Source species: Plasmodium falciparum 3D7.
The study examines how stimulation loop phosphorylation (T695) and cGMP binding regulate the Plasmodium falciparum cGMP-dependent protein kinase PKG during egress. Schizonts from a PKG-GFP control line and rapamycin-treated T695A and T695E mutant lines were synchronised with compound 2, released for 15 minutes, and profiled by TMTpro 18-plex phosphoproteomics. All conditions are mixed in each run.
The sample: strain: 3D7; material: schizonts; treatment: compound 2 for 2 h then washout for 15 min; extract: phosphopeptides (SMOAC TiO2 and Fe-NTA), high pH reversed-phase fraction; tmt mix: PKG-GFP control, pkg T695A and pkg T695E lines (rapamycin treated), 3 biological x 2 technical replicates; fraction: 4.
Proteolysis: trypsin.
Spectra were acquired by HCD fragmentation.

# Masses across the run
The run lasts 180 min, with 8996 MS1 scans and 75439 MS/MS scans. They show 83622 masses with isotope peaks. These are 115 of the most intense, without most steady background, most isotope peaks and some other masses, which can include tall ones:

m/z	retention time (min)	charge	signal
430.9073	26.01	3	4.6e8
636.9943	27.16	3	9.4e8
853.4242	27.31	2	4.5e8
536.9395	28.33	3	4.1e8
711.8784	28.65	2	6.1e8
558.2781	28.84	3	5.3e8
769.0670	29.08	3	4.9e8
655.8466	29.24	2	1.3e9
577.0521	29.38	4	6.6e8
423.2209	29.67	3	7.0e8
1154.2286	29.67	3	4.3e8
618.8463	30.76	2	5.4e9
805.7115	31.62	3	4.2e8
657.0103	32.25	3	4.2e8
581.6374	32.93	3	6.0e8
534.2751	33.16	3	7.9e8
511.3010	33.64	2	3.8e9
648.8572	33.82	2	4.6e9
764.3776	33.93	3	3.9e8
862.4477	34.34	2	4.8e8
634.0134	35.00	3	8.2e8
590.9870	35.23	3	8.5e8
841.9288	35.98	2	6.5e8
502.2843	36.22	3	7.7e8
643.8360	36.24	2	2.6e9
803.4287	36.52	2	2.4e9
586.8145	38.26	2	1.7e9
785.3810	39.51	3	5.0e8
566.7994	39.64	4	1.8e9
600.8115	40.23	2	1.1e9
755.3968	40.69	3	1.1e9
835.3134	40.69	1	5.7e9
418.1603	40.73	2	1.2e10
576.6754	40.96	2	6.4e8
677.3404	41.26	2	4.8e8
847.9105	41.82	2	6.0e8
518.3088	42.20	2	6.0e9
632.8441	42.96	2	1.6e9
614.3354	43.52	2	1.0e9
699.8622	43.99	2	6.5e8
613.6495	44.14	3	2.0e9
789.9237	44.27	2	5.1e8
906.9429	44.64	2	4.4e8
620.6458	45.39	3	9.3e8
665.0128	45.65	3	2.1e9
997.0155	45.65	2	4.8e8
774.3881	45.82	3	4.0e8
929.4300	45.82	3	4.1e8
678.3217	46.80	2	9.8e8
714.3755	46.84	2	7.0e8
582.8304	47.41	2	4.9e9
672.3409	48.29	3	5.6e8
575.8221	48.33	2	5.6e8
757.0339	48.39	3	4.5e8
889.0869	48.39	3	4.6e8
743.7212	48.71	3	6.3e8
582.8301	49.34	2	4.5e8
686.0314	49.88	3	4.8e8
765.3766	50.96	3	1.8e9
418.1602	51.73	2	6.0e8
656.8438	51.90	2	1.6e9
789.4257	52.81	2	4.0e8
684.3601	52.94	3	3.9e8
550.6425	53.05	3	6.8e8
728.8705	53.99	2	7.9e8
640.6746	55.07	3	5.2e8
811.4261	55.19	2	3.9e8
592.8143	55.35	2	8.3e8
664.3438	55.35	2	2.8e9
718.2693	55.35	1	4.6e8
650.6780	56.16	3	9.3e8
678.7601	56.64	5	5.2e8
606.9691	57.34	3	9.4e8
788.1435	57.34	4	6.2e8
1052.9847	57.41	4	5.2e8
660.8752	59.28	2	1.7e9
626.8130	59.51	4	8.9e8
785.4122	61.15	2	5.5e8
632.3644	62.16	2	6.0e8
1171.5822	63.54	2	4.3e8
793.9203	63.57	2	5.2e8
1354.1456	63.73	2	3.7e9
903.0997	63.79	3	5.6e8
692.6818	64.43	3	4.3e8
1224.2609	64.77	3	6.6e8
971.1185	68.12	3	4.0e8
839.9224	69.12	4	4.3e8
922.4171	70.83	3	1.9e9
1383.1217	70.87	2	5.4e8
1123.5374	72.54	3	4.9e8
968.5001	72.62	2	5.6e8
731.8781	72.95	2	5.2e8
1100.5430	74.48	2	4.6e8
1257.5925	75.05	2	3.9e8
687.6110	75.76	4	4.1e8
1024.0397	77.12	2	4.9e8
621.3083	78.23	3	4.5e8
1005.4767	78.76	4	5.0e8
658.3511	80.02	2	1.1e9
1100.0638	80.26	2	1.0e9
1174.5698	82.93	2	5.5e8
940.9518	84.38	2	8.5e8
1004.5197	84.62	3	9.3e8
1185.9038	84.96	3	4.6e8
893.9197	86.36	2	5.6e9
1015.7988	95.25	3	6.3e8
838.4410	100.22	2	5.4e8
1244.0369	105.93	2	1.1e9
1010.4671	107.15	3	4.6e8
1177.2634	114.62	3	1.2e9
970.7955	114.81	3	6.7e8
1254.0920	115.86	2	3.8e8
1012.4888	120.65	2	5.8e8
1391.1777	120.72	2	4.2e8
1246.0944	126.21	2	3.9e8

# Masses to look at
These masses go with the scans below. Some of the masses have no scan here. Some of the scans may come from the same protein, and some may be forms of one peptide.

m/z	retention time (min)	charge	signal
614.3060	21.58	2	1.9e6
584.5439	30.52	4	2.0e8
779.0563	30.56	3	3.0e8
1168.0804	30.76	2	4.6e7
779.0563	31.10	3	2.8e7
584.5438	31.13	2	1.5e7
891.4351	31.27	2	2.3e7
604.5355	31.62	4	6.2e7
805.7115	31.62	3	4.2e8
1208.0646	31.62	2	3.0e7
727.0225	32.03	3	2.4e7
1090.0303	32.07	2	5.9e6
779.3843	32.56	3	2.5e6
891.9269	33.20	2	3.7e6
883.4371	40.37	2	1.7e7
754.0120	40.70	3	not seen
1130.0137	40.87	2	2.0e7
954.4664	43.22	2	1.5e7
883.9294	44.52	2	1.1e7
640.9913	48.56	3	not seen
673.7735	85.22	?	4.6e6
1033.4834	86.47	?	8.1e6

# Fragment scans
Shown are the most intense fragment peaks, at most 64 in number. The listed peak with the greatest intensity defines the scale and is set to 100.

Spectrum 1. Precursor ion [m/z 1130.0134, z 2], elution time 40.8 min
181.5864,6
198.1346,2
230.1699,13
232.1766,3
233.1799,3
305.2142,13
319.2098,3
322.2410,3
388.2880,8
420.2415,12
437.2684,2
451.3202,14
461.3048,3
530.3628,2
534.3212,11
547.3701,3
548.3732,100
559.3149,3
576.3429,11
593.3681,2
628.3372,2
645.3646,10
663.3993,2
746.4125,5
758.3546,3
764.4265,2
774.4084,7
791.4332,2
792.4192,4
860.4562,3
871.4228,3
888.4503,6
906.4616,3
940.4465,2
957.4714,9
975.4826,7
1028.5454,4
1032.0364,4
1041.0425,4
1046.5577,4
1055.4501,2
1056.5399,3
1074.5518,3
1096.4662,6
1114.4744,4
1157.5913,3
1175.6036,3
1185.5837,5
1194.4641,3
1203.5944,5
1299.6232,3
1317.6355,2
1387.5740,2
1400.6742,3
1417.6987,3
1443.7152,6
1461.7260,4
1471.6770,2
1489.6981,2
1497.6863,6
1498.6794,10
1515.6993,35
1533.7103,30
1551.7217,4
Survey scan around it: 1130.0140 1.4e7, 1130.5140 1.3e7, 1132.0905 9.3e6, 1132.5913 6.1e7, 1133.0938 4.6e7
Rank 1: [TMTpro]-DRSENS[Phospho]VENT[Phospho]DPK[TMTpro]
Match probability: 75%
Next best: [TMTpro]-DRS[Phospho]ENSVENT[Phospho]DPK[TMTpro], 20%
What each peak is for the leading candidate: y1 (451.3202) | y2 (548.3732) | y3 (663.3993) | b1 (420.2415) | b2 (576.3429) | b4 (792.4192) | b5 (906.4616) | y2-H2O (530.3628) | y5-H2O (940.4465) | y10-H3PO4 (1498.6794) | b2-NH3 (559.3149) | b3-H2O (645.3646) | b4-H2O (774.4084) | b5-H2O (888.4503) | b6-H3PO4 (975.4826) | b6-H2O (1055.4501) | b7-H3PO4 (1074.5518) | b8-H3PO4 (1203.5944) | b9-H3PO4 (1317.6355) | a4 (764.4265) | whole tag (305.2142)

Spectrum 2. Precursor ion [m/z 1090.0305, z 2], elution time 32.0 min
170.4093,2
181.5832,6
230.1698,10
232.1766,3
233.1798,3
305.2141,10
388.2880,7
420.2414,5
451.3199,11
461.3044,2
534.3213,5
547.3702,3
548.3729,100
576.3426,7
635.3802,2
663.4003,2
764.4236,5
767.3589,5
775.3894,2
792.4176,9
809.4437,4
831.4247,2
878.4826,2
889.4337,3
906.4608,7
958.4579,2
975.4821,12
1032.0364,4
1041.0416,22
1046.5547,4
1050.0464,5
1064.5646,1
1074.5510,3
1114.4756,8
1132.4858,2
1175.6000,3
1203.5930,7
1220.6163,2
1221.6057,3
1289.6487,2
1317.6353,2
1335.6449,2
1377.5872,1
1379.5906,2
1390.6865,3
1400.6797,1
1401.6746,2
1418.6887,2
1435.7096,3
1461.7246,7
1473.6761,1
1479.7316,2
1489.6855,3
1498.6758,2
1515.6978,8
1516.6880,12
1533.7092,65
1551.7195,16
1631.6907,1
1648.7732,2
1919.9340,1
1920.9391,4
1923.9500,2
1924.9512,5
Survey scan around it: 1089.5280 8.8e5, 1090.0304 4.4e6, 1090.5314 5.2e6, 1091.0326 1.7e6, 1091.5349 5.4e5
Rank 1: [TMTpro]-DRSENSVENT[Phospho]DPK[TMTpro]
Match probability: 95%
Next best: [TMTpro]-DRSENS[Phospho]VENTDPK[TMTpro], 5%
What each peak is for the leading candidate: y1 (451.3199) | y2 (548.3729) | y3 (663.4003) | y5 (958.4579) | b1 (420.2414) | b2 (576.3426) | b4 (792.4176) | b5 (906.4608) | b8 (1221.6057) | b9 (1335.6449) | b11 (1631.6907) | y12-H3PO4^2+ (831.4247) | b4-NH3 (775.3894) | b5-NH3 (889.4337) | b6-H2O (975.4821) | b7-H2O (1074.5510) | b8-H2O (1203.5930) | b9-H2O (1317.6353) | b10-H3PO4 (1418.6887) | b11-H3PO4 (1533.7092) | b11-H3PO4^2+ (767.3589) | a3 (635.3802) | a4 (764.4236) | p-H3PO4^2+ (1041.0416) | whole tag (305.2141)

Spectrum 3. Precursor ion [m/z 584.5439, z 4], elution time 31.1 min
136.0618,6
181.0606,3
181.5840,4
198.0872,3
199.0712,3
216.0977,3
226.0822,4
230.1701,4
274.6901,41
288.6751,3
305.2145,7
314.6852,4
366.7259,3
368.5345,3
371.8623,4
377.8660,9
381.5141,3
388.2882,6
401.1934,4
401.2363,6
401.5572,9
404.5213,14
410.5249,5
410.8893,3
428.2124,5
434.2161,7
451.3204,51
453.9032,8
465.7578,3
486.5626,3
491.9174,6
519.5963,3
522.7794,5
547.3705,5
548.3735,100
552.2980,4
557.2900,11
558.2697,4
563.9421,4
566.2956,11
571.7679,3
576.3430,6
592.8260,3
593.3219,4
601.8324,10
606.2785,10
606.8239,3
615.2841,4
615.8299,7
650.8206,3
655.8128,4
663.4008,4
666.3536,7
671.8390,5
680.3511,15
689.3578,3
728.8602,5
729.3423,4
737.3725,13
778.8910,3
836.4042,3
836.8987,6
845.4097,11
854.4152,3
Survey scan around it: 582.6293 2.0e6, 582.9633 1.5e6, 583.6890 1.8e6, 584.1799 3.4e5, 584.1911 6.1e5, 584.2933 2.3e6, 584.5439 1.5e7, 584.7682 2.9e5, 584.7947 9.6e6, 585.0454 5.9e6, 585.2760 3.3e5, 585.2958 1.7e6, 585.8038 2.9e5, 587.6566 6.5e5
Compared with scan 2, this peptide measures about 156.10 Da heavier. The peaks in common include that scan's y1, y2 and y3. Shifted by that mass: scan 2's b1 to 576.3430 (b2 here).
Rank 1: [TMTpro]-RDRS[Phospho]ENSVENTDPK[TMTpro]
Match probability: 99%
What each peak is: y1 (451.3204) | y2 (548.3735) | y2^2+ (274.6901) | y3 (663.4008) | b2 (576.3430) | b2^2+ (288.6751) | b3^2+ (366.7259) | b6^2+ (571.7679) | b6^3+ (381.5141) | b7^2+ (615.2841) | b7^3+ (410.5249) | b9^2+ (729.3423) | b9^3+ (486.5626) | b4-H3PO4^2+ (401.2363) | b5-H3PO4^2+ (465.7578) | b6-H3PO4^2+ (522.7794) | b7-H3PO4^2+ (566.2956) | b7-H2O^2+ (606.2785) | b8-H3PO4^2+ (615.8299) | b8-H2O^2+ (655.8128) | b9-H3PO4^2+ (680.3511) | b10-H3PO4^2+ (737.3725) | b12-H3PO4^2+ (845.4097) | int. NT-H2O (198.0872) | int. NT (216.0977) | whole tag (305.2145)

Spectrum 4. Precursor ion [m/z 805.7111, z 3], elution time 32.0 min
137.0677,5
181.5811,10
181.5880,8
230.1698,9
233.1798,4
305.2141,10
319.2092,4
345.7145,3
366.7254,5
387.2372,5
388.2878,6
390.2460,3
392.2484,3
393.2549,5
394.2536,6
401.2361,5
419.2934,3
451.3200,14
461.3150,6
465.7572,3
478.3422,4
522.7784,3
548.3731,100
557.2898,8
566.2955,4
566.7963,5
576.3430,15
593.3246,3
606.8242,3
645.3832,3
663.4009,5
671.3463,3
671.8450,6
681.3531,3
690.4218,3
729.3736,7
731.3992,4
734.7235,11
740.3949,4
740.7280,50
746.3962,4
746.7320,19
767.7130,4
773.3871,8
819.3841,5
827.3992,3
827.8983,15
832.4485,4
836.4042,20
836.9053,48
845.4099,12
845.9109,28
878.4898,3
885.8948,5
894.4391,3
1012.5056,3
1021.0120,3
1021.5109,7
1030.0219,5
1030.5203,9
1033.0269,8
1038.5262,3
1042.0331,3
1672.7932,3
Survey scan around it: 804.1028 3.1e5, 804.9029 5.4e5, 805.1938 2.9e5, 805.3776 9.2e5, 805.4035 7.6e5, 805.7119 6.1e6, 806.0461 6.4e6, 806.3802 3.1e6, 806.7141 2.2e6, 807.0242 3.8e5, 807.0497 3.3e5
Relative to scan 3, this peptide measures about 79.96 Da heavier. Recurring here: scan 3's b2, b3^2+, y1, y2 and y3.
Rank 1: [TMTpro]-RDRS[Phospho]ENSVENT[Phospho]DPK[TMTpro]
Match probability: 55%
Next best: [TMTpro]-RDRS[Phospho]ENS[Phospho]VENTDPK[TMTpro], 40%
What each peak is for the leading candidate: y1 (451.3200) | y2 (548.3731) | y3 (663.4009) | b1 (461.3150) | b2 (576.3430) | b3^2+ (366.7254) | y3-H2O (645.3832) | b4-H3PO4^2+ (401.2361) | b5-H3PO4^2+ (465.7572) | b6-H3PO4^2+ (522.7784) | b7-H3PO4^2+ (566.2955) | whole tag (305.2141)

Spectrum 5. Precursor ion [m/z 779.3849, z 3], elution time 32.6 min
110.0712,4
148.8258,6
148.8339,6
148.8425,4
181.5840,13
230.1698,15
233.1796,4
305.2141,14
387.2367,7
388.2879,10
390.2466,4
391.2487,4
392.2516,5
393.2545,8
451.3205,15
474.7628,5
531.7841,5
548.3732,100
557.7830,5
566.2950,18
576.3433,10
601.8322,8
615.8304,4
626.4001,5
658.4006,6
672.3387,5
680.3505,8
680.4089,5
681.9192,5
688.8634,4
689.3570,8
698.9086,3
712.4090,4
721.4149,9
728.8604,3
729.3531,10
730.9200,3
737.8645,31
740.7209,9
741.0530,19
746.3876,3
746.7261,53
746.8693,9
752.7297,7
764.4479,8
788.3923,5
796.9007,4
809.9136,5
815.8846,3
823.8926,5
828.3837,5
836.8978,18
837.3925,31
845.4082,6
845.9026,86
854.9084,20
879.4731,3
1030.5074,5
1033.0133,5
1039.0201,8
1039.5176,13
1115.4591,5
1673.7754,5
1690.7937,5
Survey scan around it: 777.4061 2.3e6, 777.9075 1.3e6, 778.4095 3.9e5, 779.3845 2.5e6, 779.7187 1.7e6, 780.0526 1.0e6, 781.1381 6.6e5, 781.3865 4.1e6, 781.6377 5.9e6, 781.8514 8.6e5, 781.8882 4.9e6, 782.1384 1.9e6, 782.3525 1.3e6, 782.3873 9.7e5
Rank 1: [TMTpro]-RDRSENS[Phospho]VENTDPK[TMTpro] with an M+1 precursor
Match probability: 85%
Next best: none of these, 15%
What each peak is: y1 (451.3205) | y2 (548.3732) | y4 (764.4479) | b2 (576.3433) | b5^2+ (474.7628) | b6^2+ (531.7841) | b7-H3PO4^2+ (566.2950) | b8-H3PO4^2+ (615.8304) | b9-H3PO4^2+ (680.3505) | b12-H3PO4^2+ (845.4082) | whole tag (305.2141) | b12-H3PO4^2+ iso1 (845.9026)

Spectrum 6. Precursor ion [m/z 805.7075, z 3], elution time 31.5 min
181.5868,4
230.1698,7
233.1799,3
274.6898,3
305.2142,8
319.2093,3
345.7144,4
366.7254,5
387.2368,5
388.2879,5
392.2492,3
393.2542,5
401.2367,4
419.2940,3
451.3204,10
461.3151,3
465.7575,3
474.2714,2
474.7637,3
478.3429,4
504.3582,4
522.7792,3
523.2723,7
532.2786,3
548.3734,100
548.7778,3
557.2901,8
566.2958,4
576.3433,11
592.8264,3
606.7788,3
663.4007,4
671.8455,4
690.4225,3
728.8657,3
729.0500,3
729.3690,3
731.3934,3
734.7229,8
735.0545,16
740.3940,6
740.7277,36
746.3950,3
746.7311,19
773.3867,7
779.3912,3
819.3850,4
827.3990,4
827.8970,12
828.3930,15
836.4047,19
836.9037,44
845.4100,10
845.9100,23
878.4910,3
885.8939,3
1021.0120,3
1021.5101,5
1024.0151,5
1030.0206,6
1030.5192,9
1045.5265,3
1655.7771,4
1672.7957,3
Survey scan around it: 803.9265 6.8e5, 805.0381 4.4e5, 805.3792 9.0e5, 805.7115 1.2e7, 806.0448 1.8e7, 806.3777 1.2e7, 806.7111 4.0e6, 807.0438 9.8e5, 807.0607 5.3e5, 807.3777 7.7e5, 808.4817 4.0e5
Compared with scan 3, this peptide measures about 79.95 Da heavier. Recurring here: scan 3's b2, b3^2+, y1, y2, y2^2+ and y3.
Rank 1: [TMTpro]-RDRS[Phospho]ENS[Phospho]VENTDPK[TMTpro]
Match probability: 55%
Next best: [TMTpro]-RDRS[Phospho]ENSVENT[Phospho]DPK[TMTpro], 35%
What each peak is for the leading candidate: y1 (451.3204) | y2 (548.3734) | y2^2+ (274.6898) | y3 (663.4007) | y5 (878.4910) | b1 (461.3151) | b2 (576.3433) | b3^2+ (366.7254) | b4-H3PO4^2+ (401.2367) | b5-H3PO4^2+ (465.7575) | b6-H3PO4^2+ (522.7792) | whole tag (305.2142)

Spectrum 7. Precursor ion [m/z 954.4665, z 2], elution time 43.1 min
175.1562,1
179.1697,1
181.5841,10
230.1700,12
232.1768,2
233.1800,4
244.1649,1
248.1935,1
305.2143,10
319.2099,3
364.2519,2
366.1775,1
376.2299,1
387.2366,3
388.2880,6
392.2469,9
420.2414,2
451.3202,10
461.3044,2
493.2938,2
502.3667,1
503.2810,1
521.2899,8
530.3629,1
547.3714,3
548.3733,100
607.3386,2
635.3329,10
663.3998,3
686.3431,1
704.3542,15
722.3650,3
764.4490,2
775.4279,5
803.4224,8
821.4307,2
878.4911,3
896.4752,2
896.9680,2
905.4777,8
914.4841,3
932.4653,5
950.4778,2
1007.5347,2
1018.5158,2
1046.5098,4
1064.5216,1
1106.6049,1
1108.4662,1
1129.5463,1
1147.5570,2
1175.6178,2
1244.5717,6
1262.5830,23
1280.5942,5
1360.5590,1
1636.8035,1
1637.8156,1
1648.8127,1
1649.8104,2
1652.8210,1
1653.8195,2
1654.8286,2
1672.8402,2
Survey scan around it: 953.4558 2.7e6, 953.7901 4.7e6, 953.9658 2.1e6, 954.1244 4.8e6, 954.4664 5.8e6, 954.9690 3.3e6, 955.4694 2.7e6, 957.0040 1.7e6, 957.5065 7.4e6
Relative to scan 2, the neutral mass is about 271.13 Da lighter. Recurring here: that scan's y1, y2 and y3. Moved by the same mass: that scan's b4 to 521.2899 (b2 here), b5 to 635.3329 (b3 here), b11 to 1360.5590 (b9 here).
Rank 1: [TMTpro]-SENS[Phospho]VENTDPK[TMTpro]
Match probability: 99%
What each peak is: y1 (451.3202) | y2 (548.3733) | y3 (663.3998) | y4 (764.4490) | y5 (878.4911) | y6 (1007.5347) | y7 (1106.6049) | b1 (392.2469) | b2 (521.2899) | b3 (635.3329) | b9 (1360.5590) | y2-H2O (530.3629) | y8-H3PO4 (1175.6178) | b2-H2O (503.2810) | b4-H3PO4 (704.3542) | b5-H3PO4 (803.4224) | b6-H3PO4 (932.4653) | b7-H3PO4 (1046.5098) | b8-H3PO4 (1147.5570) | b9-H3PO4 (1262.5830) | a1 (364.2519) | a2 (493.2938) | a3 (607.3386) | p-H3PO4^2+ (905.4777) | whole tag (305.2143)

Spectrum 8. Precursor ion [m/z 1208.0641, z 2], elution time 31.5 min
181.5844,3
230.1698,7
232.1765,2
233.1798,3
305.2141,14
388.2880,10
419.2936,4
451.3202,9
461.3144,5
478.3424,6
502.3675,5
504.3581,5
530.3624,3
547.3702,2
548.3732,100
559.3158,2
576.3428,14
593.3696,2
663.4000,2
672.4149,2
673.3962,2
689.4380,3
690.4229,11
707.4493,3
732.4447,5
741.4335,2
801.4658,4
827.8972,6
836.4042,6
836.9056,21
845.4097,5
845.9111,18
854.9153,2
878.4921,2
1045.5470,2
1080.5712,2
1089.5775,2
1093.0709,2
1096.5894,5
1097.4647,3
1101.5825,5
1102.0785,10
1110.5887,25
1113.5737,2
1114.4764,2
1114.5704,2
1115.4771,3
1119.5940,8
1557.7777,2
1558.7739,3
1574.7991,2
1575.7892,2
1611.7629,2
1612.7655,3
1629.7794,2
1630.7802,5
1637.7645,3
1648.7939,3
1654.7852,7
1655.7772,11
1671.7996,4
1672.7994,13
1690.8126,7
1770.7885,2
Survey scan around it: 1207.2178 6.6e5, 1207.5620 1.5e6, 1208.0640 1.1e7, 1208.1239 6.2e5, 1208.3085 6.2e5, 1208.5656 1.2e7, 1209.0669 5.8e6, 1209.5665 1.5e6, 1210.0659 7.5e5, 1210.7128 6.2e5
Relative to scan 3, this peptide measures about 79.97 Da heavier. Recurring here: scan 3's b2, y1, y2 and y3.
Rank 1: [TMTpro]-RDRS[Phospho]ENS[Phospho]VENTDPK[TMTpro]
Match probability: 90%
What each peak is: y1 (451.3202) | y2 (548.3732) | y3 (663.4000) | y5 (878.4921) | b1 (461.3144) | b2 (576.3428) | b3 (732.4447) | y2-H2O (530.3624) | y7-NH3 (1089.5775) | b2-NH3 (559.3158) | b4-H3PO4 (801.4658) | whole tag (305.2141)

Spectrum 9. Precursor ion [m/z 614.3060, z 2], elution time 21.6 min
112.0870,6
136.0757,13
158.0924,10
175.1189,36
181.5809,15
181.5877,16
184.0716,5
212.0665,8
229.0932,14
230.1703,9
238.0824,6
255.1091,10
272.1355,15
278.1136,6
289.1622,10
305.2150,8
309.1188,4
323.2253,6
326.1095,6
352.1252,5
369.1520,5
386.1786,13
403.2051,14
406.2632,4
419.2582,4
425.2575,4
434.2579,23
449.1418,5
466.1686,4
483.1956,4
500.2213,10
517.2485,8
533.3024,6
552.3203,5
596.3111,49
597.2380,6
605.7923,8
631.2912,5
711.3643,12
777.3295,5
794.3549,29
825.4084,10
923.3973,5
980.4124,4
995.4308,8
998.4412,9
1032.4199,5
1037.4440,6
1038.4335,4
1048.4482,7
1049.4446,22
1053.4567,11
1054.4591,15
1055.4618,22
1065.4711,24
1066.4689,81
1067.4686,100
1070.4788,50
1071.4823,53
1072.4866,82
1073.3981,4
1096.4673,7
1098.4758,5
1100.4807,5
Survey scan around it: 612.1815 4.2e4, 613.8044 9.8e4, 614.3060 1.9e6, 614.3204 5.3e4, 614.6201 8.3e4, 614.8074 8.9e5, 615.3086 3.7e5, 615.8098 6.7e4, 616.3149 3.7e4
Rank 1: [TMTpro]-EYNNNNR
Match probability: 99%
What each peak is: y1 (175.1189) | y2 (289.1622) | y3 (403.2051) | y4 (517.2485) | y5 (631.2912) | y6 (794.3549) | b1 (434.2579) | b3 (711.3643) | b4 (825.4084) | y1-NH3 (158.0924) | y2-NH3 (272.1355) | y3-NH3 (386.1786) | y4-NH3 (500.2213) | y6-NH3 (777.3295) | a1 (406.2632) | p-NH3^2+ (605.7923) | R-NH3 immonium (112.0870) | Y immonium (136.0757) | whole tag (305.2150)

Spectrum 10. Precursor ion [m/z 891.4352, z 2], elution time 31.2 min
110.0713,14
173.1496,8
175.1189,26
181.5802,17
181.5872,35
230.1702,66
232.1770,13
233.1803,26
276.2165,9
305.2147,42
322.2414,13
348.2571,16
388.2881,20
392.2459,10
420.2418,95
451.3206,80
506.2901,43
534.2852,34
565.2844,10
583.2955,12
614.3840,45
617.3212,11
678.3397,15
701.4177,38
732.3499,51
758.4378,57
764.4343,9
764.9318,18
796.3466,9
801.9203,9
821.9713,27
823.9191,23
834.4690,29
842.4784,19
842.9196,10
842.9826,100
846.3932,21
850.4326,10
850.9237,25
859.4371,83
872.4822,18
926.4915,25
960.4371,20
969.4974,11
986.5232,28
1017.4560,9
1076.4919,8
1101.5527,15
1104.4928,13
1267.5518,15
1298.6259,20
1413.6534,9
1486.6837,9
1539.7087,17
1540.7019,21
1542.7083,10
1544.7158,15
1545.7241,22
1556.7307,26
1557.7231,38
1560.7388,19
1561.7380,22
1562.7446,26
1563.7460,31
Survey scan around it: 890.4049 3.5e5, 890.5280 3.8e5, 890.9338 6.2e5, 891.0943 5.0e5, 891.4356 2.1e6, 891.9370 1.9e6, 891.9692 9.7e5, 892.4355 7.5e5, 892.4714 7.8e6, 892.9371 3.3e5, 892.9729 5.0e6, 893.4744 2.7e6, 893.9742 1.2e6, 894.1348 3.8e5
Rank 1: [TMTpro]-DNM[Oxidation]DNNGSYK[TMTpro]
Match probability: 99%
What each peak is: y1 (451.3206) | y2 (614.3840) | y3 (701.4177) | y4 (758.4378) | y5 (872.4822) | y6 (986.5232) | y7 (1101.5527) | b1 (420.2418) | b2 (534.2852) | b4 (796.3466) | y6-NH3 (969.4974) | y9-CH4SO (1298.6259) | b3-CH4SO (617.3212) | b4-CH4SO (732.3499) | b5-CH4SO (846.3932) | b6-CH4SO (960.4371) | b7-CH4SO (1017.4560) | b8-CH4SO (1104.4928) | b9-CH4SO (1267.5518) | a1 (392.2459) | a2 (506.2901) | p-CH4SO^2+ (859.4371) | whole tag (305.2147)

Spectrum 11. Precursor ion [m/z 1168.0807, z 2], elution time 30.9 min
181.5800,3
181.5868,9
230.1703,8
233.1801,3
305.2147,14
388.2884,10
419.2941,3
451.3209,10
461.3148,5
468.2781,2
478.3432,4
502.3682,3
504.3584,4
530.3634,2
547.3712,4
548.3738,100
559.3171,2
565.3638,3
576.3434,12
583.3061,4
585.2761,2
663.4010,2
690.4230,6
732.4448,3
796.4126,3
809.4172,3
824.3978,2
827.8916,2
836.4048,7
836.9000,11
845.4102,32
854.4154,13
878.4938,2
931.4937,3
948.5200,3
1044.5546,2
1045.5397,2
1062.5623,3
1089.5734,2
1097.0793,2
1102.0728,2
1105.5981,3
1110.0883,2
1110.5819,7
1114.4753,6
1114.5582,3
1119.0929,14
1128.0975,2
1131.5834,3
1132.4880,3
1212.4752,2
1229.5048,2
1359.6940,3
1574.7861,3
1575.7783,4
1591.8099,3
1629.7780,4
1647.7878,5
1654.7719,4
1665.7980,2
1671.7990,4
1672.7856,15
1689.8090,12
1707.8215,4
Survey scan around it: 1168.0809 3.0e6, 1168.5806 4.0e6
The same neutral mass as scan 3, in a different charge state and at about the same time. A modification may sit on another residue here, which would move the fragments between the two sites. Recurring here: scan 3's b2, y1, y2 and y3.
Rank 1: [TMTpro]-RDRSENS[Phospho]VENTDPK[TMTpro]
Match probability: 99%
What each peak is: y1 (451.3209) | y2 (548.3738) | y3 (663.4010) | y5 (878.4938) | b1 (461.3148) | b2 (576.3434) | b3 (732.4448) | b5 (948.5200) | b6 (1062.5623) | y2-H2O (530.3634) | y7-NH3 (1089.5734) | b2-NH3 (559.3171) | b5-NH3 (931.4937) | b6-H2O (1044.5546) | b6-NH3 (1045.5397) | b7-H3PO4 (1131.5834) | b9-H3PO4 (1359.6940) | b11-H3PO4 (1574.7861) | b12-H3PO4 (1689.8090) | b12-H3PO4^2+ (845.4102) | p-H3PO4^2+ (1119.0929) | whole tag (305.2147) | b11-H3PO4 iso1 (1575.7783)

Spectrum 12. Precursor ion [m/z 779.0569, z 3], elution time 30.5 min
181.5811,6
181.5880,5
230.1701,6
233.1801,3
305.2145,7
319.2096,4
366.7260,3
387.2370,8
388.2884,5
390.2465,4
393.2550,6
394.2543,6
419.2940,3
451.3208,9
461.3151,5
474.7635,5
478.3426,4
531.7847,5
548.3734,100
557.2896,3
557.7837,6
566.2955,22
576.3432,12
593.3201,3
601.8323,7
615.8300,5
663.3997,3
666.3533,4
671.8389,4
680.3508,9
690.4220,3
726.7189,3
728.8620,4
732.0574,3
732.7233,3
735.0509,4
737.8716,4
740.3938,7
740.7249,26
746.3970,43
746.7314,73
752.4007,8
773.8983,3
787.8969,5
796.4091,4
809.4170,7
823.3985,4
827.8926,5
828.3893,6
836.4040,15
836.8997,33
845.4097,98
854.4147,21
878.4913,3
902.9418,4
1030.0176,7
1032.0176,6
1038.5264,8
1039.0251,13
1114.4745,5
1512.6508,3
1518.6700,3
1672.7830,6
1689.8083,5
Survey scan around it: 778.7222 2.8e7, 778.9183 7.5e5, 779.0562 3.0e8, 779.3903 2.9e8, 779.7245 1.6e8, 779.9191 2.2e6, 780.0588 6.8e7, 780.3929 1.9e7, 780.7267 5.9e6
The same neutral mass as scan 11, in a different charge state and at about the same time. Shared peaks include scan 11's b1, b2, y1, y2, y3 and y5.
Rank 1: [TMTpro]-RDRSENS[Phospho]VENTDPK[TMTpro]
Match probability: 99%
What each peak is: y1 (451.3208) | y2 (548.3734) | y3 (663.3997) | y5 (878.4913) | b1 (461.3151) | b2 (576.3432) | b3^2+ (366.7260) | b5^2+ (474.7635) | b6^2+ (531.7847) | b7-H3PO4^2+ (566.2955) | b8-H3PO4^2+ (615.8300) | b9-H3PO4^2+ (680.3508) | b11-H3PO4^2+ (787.8969) | b12-H3PO4 (1689.8083) | b12-H3PO4^2+ (845.4097) | p-H3PO4^3+ (746.3970) | whole tag (305.2145) | p-H3PO4^3+ iso1 (746.7314)

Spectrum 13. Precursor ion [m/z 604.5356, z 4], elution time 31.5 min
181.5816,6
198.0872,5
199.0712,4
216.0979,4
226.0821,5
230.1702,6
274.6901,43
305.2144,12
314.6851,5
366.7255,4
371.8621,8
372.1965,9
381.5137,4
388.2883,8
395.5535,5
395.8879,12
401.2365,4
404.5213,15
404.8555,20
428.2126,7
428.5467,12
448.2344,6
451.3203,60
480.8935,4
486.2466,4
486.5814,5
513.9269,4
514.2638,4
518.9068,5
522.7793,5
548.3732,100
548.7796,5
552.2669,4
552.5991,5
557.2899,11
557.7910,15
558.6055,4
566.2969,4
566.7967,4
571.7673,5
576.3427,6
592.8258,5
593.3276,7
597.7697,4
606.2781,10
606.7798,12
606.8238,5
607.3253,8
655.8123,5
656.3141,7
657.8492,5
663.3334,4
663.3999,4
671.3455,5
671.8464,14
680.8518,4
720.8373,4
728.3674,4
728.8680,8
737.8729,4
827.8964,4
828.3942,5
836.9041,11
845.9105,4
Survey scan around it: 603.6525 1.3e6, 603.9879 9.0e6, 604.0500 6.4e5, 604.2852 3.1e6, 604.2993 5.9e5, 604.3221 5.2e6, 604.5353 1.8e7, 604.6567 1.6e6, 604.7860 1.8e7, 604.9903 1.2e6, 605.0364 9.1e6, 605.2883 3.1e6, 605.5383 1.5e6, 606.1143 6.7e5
The same neutral mass as scan 8, at another charge and at about the same time. Shared peaks include that scan's b2, y1, y2 and y3.
Rank 1: [TMTpro]-RDRS[Phospho]ENS[Phospho]VENTDPK[TMTpro]
Match probability: 95%
What each peak is: y1 (451.3203) | y2 (548.3732) | y2^2+ (274.6901) | y3 (663.3999) | b2 (576.3427) | b3^2+ (366.7255) | b6^2+ (571.7673) | b6^3+ (381.5137) | b4-H3PO4^2+ (401.2365) | b6-H3PO4^2+ (522.7793) | b7-H3PO4^2+ (606.2781) | b8-H3PO4^2+ (655.8123) | int. NT-H2O (198.0872) | int. NT (216.0979) | whole tag (305.2144) | b7-H3PO4^2+ iso1 (606.7798) | b8-H3PO4^2+ iso1 (656.3141)

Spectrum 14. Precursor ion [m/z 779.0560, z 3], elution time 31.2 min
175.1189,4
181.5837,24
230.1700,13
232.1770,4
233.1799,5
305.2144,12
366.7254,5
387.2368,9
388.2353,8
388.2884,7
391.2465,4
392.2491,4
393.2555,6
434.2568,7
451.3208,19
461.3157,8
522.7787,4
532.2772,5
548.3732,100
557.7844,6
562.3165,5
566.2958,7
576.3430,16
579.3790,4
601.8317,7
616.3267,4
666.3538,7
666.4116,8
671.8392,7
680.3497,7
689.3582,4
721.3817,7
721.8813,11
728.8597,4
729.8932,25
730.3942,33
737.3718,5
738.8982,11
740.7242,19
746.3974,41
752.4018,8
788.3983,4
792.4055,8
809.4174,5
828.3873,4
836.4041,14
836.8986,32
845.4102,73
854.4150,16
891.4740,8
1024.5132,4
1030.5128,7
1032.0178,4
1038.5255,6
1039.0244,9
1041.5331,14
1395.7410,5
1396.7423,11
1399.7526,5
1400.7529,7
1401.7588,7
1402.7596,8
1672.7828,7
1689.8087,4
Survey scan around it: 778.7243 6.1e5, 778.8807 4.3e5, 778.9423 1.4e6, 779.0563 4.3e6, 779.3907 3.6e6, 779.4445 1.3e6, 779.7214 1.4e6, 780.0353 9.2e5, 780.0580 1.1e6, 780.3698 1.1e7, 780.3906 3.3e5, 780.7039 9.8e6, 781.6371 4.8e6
Same neutral mass as scan 3, at another charge and at about the same time. The peaks in common include scan 3's b2, b3^2+, y1 and y2.
Rank 1: [TMTpro]-RDRS[Phospho]ENSVENTDPK[TMTpro]
Match probability: 70%
Next best: [TMTpro]-RDRSENS[Phospho]VENTDPK[TMTpro], 30%
What each peak is for the leading candidate: y1 (451.3208) | y2 (548.3732) | b1 (461.3157) | b2 (576.3430) | b3^2+ (366.7254) | b6-H3PO4^2+ (522.7787) | b7-H3PO4^2+ (566.2958) | b9-H3PO4^2+ (680.3497) | b10-H3PO4^2+ (737.3718) | b12-H3PO4 (1689.8087) | b12-H3PO4^2+ (845.4102) | p-H3PO4^3+ (746.3974) | whole tag (305.2144)

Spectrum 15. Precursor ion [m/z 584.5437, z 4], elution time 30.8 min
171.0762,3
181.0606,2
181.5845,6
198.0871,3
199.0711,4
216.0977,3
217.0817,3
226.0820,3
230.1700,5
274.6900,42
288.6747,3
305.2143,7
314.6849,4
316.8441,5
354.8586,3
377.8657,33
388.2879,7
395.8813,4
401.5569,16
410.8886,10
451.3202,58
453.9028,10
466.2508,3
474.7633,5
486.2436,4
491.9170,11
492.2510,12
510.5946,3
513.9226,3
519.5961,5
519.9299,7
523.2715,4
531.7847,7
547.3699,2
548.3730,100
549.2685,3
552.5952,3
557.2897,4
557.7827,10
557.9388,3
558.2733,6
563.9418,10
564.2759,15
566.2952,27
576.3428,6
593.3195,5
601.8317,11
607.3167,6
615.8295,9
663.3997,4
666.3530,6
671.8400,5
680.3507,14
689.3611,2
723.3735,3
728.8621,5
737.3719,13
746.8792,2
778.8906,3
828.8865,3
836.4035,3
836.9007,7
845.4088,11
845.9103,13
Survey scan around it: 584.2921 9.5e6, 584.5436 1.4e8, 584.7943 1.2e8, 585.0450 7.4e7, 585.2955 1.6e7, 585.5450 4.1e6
Same precursor as scan 3 and at about the same time. A modification may sit on another residue here, which would move the fragments between the two sites. The peaks in common include scan 3's b2, b2^2+, y1, y2, y2^2+ and y3.
Rank 1: [TMTpro]-RDRSENS[Phospho]VENTDPK[TMTpro]
Match probability: 99%
What each peak is: y1 (451.3202) | y2 (548.3730) | y2^2+ (274.6900) | y3 (663.3997) | b2 (576.3428) | b2^2+ (288.6747) | b5^2+ (474.7633) | b5^3+ (316.8441) | b6^2+ (531.7847) | b6^3+ (354.8586) | b5-NH3^2+ (466.2508) | b6-NH3^2+ (523.2715) | b7-H3PO4^2+ (566.2952) | b8-H3PO4^2+ (615.8295) | b9-H3PO4^2+ (680.3507) | b10-H3PO4^2+ (737.3719) | b12-H3PO4^2+ (845.4088) | int. NT-H2O (198.0871) | int. SE-H2O (199.0711) | int. NT (216.0977) | int. SE (217.0817) | whole tag (305.2143) | b12-H3PO4^2+ iso1 (845.9103)

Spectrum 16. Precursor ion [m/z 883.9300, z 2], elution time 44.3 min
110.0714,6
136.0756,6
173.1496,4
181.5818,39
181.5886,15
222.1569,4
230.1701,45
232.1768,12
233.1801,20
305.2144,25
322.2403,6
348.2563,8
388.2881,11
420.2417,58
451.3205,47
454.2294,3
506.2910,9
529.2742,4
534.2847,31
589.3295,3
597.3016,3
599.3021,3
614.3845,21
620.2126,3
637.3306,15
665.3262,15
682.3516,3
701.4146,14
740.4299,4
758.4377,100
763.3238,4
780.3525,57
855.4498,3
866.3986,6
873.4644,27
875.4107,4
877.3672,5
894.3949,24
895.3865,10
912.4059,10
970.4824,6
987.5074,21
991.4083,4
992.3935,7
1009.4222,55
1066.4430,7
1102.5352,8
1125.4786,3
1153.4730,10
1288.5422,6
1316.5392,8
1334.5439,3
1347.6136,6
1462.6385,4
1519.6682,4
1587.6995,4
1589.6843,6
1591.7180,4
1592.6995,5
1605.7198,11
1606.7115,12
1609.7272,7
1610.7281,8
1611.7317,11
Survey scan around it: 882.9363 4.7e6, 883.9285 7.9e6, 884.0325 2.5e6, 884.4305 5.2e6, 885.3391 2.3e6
Compared with scan 10, this peptide measures about 15.01 Da lighter. Recurring here: scan 10's b1, b2, y1, y2, y3 and y4.
Rank 1: [TMTpro]-DNMDNN[Deamidated]GSYK[TMTpro]
Match probability: 99%
What each peak is: y1 (451.3205) | y2 (614.3845) | y3 (701.4146) | y4 (758.4377) | y5 (873.4644) | y6 (987.5074) | y7 (1102.5352) | y9 (1347.6136) | b1 (420.2417) | b2 (534.2847) | b3 (665.3262) | b4 (780.3525) | b5 (894.3949) | b6 (1009.4222) | b7 (1066.4430) | b8 (1153.4730) | b9 (1316.5392) | y4-H2O (740.4299) | y5-H2O (855.4498) | y6-NH3 (970.4824) | b4-NH3 (763.3238) | b5-NH3 (877.3672) | b6-H2O (991.4083) | b6-NH3 (992.3935) | a2 (506.2910) | a3 (637.3306) | a5 (866.3986) | a8 (1125.4786) | a9 (1288.5422) | p-NH3^2+ (875.4107) | Y immonium (136.0756) | whole tag (305.2144)

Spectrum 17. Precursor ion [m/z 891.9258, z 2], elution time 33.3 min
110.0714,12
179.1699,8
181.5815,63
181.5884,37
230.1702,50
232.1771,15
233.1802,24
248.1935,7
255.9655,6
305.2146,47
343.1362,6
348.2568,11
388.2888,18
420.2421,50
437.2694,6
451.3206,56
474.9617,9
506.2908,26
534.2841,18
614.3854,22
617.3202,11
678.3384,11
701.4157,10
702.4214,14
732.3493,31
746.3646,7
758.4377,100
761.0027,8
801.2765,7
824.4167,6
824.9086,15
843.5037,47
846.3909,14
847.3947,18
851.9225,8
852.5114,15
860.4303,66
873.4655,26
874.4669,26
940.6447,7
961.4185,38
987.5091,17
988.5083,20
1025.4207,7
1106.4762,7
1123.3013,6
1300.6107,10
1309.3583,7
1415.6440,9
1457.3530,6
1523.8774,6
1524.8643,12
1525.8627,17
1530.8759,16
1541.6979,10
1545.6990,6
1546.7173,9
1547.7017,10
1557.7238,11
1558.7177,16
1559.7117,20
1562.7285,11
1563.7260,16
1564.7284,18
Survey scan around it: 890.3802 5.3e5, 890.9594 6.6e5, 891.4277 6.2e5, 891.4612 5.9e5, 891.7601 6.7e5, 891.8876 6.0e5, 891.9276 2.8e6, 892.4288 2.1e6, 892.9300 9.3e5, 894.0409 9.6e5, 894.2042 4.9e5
Compared with scan 10, this peptide measures about 0.98 Da heavier. The peaks in common include that scan's b1, b2, y1, y2, y3 and y4. Shifted by that mass: scan 10's y5 to 873.4655, y6 to 987.5091.
Rank 1: [TMTpro]-DNM[Oxidation]DNN[Deamidated]GSYK[TMTpro]
Match probability: 99%
What each peak is: y1 (451.3206) | y2 (614.3854) | y3 (701.4157) | y4 (758.4377) | y5 (873.4655) | y6 (987.5091) | b1 (420.2421) | b2 (534.2841) | b6 (1025.4207) | b3-CH4SO (617.3202) | b4-CH4SO (732.3493) | b5-CH4SO (846.3909) | b6-CH4SO (961.4185) | a2 (506.2908) | whole tag (305.2146) | y5 iso1 (874.4669) | y6 iso1 (988.5083)

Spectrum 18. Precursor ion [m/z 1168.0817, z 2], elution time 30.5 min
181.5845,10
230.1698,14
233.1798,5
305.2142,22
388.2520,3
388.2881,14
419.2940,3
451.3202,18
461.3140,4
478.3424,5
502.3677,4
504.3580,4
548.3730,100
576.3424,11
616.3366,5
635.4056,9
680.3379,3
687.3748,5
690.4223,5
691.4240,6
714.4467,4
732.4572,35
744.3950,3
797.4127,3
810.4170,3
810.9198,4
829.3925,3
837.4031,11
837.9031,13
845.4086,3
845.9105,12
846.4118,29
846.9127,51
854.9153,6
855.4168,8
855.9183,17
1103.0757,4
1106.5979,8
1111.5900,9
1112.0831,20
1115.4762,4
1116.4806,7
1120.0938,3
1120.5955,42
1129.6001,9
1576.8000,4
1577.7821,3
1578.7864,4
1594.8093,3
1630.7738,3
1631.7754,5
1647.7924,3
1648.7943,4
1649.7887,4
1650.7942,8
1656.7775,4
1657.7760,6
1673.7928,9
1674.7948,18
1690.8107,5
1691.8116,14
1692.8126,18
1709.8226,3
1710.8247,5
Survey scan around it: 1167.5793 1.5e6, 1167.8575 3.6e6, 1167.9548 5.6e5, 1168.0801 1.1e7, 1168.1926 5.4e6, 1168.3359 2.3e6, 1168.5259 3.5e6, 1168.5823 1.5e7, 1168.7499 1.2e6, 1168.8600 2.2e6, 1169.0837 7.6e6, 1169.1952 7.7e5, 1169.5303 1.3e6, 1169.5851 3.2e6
The same neutral mass as scan 12, in a different charge state and at about the same time. Recurring here: that scan's b1, b2, y1 and y2.
Rank 1: [TMTpro]-RDRSENS[Phospho]VENTDPK[TMTpro]
Match probability: 65%
Next best: [TMTpro]-RDRS[Phospho]ENSVENTDPK[TMTpro], 35%
What each peak is for the leading candidate: y1 (451.3202) | y2 (548.3730) | y7 (1106.5979) | b1 (461.3140) | b2 (576.3424) | b12-H3PO4^2+ (845.4086) | whole tag (305.2142)

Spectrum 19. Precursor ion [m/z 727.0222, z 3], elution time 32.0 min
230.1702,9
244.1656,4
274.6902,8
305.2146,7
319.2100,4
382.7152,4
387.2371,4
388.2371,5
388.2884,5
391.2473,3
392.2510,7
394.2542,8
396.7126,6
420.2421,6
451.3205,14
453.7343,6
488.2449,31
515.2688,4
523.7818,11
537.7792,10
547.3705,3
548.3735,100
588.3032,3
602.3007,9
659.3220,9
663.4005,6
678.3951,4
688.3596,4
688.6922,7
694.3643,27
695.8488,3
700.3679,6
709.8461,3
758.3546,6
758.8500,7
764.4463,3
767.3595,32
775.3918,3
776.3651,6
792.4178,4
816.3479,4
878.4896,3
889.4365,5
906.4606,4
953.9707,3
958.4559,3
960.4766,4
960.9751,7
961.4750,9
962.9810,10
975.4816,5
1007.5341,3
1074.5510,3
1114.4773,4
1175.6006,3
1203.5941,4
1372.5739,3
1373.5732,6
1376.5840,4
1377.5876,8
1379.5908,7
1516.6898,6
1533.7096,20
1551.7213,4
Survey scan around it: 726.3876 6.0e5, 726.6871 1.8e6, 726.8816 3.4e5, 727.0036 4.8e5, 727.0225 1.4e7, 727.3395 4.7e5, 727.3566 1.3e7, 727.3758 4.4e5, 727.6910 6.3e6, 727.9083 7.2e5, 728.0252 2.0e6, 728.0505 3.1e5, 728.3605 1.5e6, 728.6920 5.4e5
The same neutral mass as scan 2, in a different charge state and at about the same time. A modification may sit on another residue here, which would move the fragments between the two sites. Shared peaks include scan 2's b1, b4, b5, y1, y2 and y3.
Rank 1: [TMTpro]-DRSENS[Phospho]VENTDPK[TMTpro]
Match probability: 99%
What each peak is: y1 (451.3205) | y2 (548.3735) | y2^2+ (274.6902) | y3 (663.4005) | y4 (764.4463) | y5 (878.4896) | y6 (1007.5341) | y10^2+ (758.8500) | b1 (420.2421) | b4 (792.4178) | b4^2+ (396.7126) | b5 (906.4606) | b5^2+ (453.7343) | b11^2+ (816.3479) | b4-NH3 (775.3918) | b5-NH3 (889.4365) | b6-H3PO4 (975.4816) | b6-H3PO4^2+ (488.2449) | b7-H3PO4 (1074.5510) | b7-H3PO4^2+ (537.7792) | b8-H3PO4 (1203.5941) | b8-H3PO4^2+ (602.3007) | b9-H3PO4^2+ (659.3220) | b10-H3PO4^2+ (709.8461) | b11-H3PO4 (1533.7096) | b11-H3PO4^2+ (767.3595) | a1 (392.2510) | p-H3PO4^3+ (694.3643) | whole tag (305.2146)

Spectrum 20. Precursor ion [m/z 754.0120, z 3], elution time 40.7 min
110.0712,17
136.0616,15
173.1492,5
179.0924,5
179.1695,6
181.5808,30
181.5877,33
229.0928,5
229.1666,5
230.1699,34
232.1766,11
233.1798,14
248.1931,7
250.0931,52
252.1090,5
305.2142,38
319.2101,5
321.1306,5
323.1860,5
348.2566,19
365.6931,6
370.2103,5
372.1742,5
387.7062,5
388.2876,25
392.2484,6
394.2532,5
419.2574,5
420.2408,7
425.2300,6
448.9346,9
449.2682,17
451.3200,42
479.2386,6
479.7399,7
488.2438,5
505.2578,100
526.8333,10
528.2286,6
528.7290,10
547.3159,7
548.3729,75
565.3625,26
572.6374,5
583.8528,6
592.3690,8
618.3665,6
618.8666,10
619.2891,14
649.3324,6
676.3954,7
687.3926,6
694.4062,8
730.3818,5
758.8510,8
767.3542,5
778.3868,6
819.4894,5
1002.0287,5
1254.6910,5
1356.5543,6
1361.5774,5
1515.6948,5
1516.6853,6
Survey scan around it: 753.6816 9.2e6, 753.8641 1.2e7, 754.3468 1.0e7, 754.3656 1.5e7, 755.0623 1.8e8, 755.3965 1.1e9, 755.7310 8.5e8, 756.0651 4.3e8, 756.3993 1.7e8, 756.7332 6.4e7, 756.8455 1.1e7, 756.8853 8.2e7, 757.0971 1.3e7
Rank 1: [TMTpro]-DRS[Phospho]ENS[Phospho]VENTDPK[TMTpro] with an M+1 precursor
Match probability: 45%
Next best: [TMTpro]-DRS[Phospho]ENSVENT[Phospho]DPK[TMTpro] with an M+1 precursor, 30%; none of these, 25%
What each peak is for the leading candidate: y1 (451.3200) | y2 (548.3729) | y10 (1516.6853) | y10^2+ (758.8510) | b1 (420.2408) | b3^2+ (372.1742) | b3-H3PO4^2+ (323.1860) | b4-H3PO4^2+ (387.7062) | b6-H3PO4^2+ (528.2286) | a1 (392.2484) | whole tag (305.2142) | b6-H3PO4^2+ iso1 (528.7290)

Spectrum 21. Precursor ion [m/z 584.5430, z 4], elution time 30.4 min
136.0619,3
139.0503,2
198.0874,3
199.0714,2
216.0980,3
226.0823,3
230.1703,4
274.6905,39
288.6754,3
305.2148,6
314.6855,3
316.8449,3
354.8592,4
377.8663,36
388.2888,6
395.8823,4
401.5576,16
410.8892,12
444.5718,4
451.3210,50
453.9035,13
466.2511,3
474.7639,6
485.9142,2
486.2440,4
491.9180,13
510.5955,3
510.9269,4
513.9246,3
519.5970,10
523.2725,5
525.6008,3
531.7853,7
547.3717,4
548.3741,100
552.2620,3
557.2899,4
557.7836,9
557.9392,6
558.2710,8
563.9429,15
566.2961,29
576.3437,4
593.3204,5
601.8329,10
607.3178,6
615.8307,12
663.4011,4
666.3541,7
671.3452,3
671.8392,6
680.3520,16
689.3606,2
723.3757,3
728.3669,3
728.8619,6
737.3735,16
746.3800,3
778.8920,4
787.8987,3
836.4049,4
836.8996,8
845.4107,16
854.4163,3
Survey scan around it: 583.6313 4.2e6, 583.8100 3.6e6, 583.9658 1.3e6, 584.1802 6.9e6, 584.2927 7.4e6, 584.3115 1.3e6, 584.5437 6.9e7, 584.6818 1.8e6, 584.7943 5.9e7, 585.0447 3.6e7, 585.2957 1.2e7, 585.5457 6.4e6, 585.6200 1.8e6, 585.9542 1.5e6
Same precursor as scan 15 and at about the same time. The peaks in common include that scan's b5^2+, b5^3+, b6^2+, b6^3+, y1, y2, y2^2+ and y3.
Rank 1: [TMTpro]-RDRSENS[Phospho]VENTDPK[TMTpro]
Match probability: 99%
What each peak is: y1 (451.3210) | y2 (548.3741) | y2^2+ (274.6905) | y3 (663.4011) | b2 (576.3437) | b2^2+ (288.6754) | b5^2+ (474.7639) | b5^3+ (316.8449) | b6^2+ (531.7853) | b6^3+ (354.8592) | b5-NH3^2+ (466.2511) | b6-NH3^2+ (523.2725) | b7-H3PO4^2+ (566.2961) | b8-H3PO4^2+ (615.8307) | b9-H3PO4^2+ (680.3520) | b10-H3PO4^2+ (737.3735) | b11-H3PO4^2+ (787.8987) | b12-H3PO4^2+ (845.4107) | int. NT-H2O (198.0874) | int. NT (216.0980) | whole tag (305.2148)

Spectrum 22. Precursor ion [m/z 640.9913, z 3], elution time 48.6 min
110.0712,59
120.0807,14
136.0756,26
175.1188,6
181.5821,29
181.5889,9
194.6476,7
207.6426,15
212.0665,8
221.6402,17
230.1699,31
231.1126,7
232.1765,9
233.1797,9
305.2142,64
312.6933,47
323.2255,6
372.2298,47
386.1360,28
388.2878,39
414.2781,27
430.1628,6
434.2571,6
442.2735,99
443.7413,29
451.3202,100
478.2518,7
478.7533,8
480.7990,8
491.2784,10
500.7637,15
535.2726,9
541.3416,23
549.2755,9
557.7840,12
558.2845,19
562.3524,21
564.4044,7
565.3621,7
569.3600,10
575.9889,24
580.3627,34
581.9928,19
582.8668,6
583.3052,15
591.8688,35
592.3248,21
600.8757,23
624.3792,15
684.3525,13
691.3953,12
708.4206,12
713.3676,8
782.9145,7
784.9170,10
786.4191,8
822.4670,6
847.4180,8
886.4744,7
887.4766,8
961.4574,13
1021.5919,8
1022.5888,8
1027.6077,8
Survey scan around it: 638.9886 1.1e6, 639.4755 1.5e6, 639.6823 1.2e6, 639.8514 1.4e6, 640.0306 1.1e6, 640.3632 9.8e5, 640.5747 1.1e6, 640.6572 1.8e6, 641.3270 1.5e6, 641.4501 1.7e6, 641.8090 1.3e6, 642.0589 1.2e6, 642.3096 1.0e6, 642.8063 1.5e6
Rank 1: [TMTpro]-HVT[Phospho]FDNNQEK[TMTpro] with an M+1 precursor
Match probability: 99%
What each peak is: y1 (451.3202) | y2 (580.3627) | y3 (708.4206) | y4 (822.4670) | b1 (442.2735) | b1^2+ (221.6402) | b2 (541.3416) | y2-H2O (562.3524) | y3-NH3 (691.3953) | b3-H3PO4 (624.3792) | b3-H3PO4^2+ (312.6933) | b5-H3PO4 (886.4744) | b5-H3PO4^2+ (443.7413) | b6-H3PO4^2+ (500.7637) | b7-H3PO4^2+ (557.7840) | a1 (414.2781) | H immonium (110.0712) | F immonium (120.0807) | whole tag (305.2142) | b7-H3PO4^2+ iso1 (558.2845) | b5-H3PO4 iso1 (887.4766)

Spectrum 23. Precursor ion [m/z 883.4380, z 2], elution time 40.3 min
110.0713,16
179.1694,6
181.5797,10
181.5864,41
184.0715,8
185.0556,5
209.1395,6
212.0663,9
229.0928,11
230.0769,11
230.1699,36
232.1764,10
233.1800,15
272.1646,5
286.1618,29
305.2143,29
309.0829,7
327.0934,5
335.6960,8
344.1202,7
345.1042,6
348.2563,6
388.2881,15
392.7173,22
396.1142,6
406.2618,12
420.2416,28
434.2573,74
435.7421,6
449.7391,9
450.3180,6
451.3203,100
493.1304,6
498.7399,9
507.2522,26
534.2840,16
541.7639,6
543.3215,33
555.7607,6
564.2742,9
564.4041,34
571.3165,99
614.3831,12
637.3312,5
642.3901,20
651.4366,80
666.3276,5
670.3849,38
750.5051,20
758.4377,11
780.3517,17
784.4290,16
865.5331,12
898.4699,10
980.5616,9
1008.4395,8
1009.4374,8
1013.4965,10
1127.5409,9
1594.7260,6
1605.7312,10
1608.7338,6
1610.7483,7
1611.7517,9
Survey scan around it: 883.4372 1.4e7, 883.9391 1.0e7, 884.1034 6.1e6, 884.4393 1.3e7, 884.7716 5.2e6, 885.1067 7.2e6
Against scan 16, this peptide measures about 0.98 Da lighter. Shared peaks include scan 16's b1, b2, b4, y1, y2 and y4. Shifted by that mass: that scan's b6 to 1008.4395.
Rank 1: [TMTpro]-DNMDNNGSYK[TMTpro]
Match probability: 99%
What each peak is: y1 (451.3203) | y2 (614.3831) | y4 (758.4377) | b1 (420.2416) | b2 (534.2840) | b4 (780.3517) | b6 (1008.4395) | a3 (637.3312) | whole tag (305.2143) | b6 iso1 (1009.4374)
Probably mixed in: [TMTpro]-EHVNNDNSNNNNDDVSLK[TMTpro]/3 at m/z 884.10, with y2 (564.4041) | b2 (571.3165) | y3 (651.4366) | b3 (670.3849) | y4 (750.5051) | b4 (784.4290) | y5 (865.5331) | b5 (898.4699) | y6 (980.5616) | b6 (1013.4965) | b7 (1127.5409)

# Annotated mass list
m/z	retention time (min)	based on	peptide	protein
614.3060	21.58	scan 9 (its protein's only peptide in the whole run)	[TMTpro]-EYNNNNR	Glycerol-3-phosphate 1-O-acyltransferase (Q8I5S7) (rests on one peptide)
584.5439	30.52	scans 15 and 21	[TMTpro]-RDRSENS[Phospho]VENTDPK[TMTpro]	Nucleosome assembly protein (Q8I2W3)
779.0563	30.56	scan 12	[TMTpro]-RDRSENS[Phospho]VENTDPK[TMTpro]	Nucleosome assembly protein (Q8I2W3)
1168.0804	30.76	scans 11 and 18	[TMTpro]-RDRSENS[Phospho]VENTDPK[TMTpro]	Nucleosome assembly protein (Q8I2W3)
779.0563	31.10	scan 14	[TMTpro]-RDRS[Phospho]ENSVENTDPK[TMTpro] (site uncertain)	Nucleosome assembly protein (Q8I2W3)
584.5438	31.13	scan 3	[TMTpro]-RDRS[Phospho]ENSVENTDPK[TMTpro]	Nucleosome assembly protein (Q8I2W3)
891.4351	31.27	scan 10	[TMTpro]-DNM[Oxidation]DNNGSYK[TMTpro]	Nucleosome assembly protein (Q8I2W3)
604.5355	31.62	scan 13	[TMTpro]-RDRS[Phospho]ENS[Phospho]VENTDPK[TMTpro]	Nucleosome assembly protein (Q8I2W3)
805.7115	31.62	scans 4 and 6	[TMTpro]-RDRS[Phospho]ENSVENT[Phospho]DPK[TMTpro] (site uncertain)	Nucleosome assembly protein (Q8I2W3)
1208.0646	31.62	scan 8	[TMTpro]-RDRS[Phospho]ENS[Phospho]VENTDPK[TMTpro]	Nucleosome assembly protein (Q8I2W3)
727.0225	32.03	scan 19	[TMTpro]-DRSENS[Phospho]VENTDPK[TMTpro]	Nucleosome assembly protein (Q8I2W3)
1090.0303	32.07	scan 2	[TMTpro]-DRSENSVENT[Phospho]DPK[TMTpro] (site uncertain)	Nucleosome assembly protein (Q8I2W3)
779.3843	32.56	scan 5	[TMTpro]-RDRSENS[Phospho]VENTDPK[TMTpro] with an M+1 precursor	Nucleosome assembly protein (Q8I2W3)
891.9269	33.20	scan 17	[TMTpro]-DNM[Oxidation]DNN[Deamidated]GSYK[TMTpro]	Nucleosome assembly protein (Q8I2W3)
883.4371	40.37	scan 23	[TMTpro]-DNMDNNGSYK[TMTpro]	Nucleosome assembly protein (Q8I2W3)
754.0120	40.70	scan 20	[TMTpro]-DRS[Phospho]ENS[Phospho]VENTDPK[TMTpro] with an M+1 precursor (only a guess)	Nucleosome assembly protein (Q8I2W3), if the peptide is right
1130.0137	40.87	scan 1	[TMTpro]-DRSENS[Phospho]VENT[Phospho]DPK[TMTpro] (site uncertain)	Nucleosome assembly protein (Q8I2W3)
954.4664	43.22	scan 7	[TMTpro]-SENS[Phospho]VENTDPK[TMTpro]	Nucleosome assembly protein (Q8I2W3)
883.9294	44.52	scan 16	[TMTpro]-DNMDNN[Deamidated]GSYK[TMTpro]	Nucleosome assembly protein (Q8I2W3)
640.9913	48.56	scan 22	[TMTpro]-HVT[Phospho]FDNNQEK[TMTpro] with an M+1 precursor	Nucleosome assembly protein (Q8I2W3)
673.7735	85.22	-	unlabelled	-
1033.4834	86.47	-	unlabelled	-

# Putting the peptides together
- Scans 1, 2, 3, 4, 5, 6, 7, 8, 10, 11, 12, 13, 14, 15, 16, 17, 18, 19, 21, 22 and 23: 5 peptides of Nucleosome assembly protein (PF3D7_0919000, Q8I2W3). These scans cover residues 3-16, 111-120 and 141-150 of its 269 residues. Scan 20 may belong here too.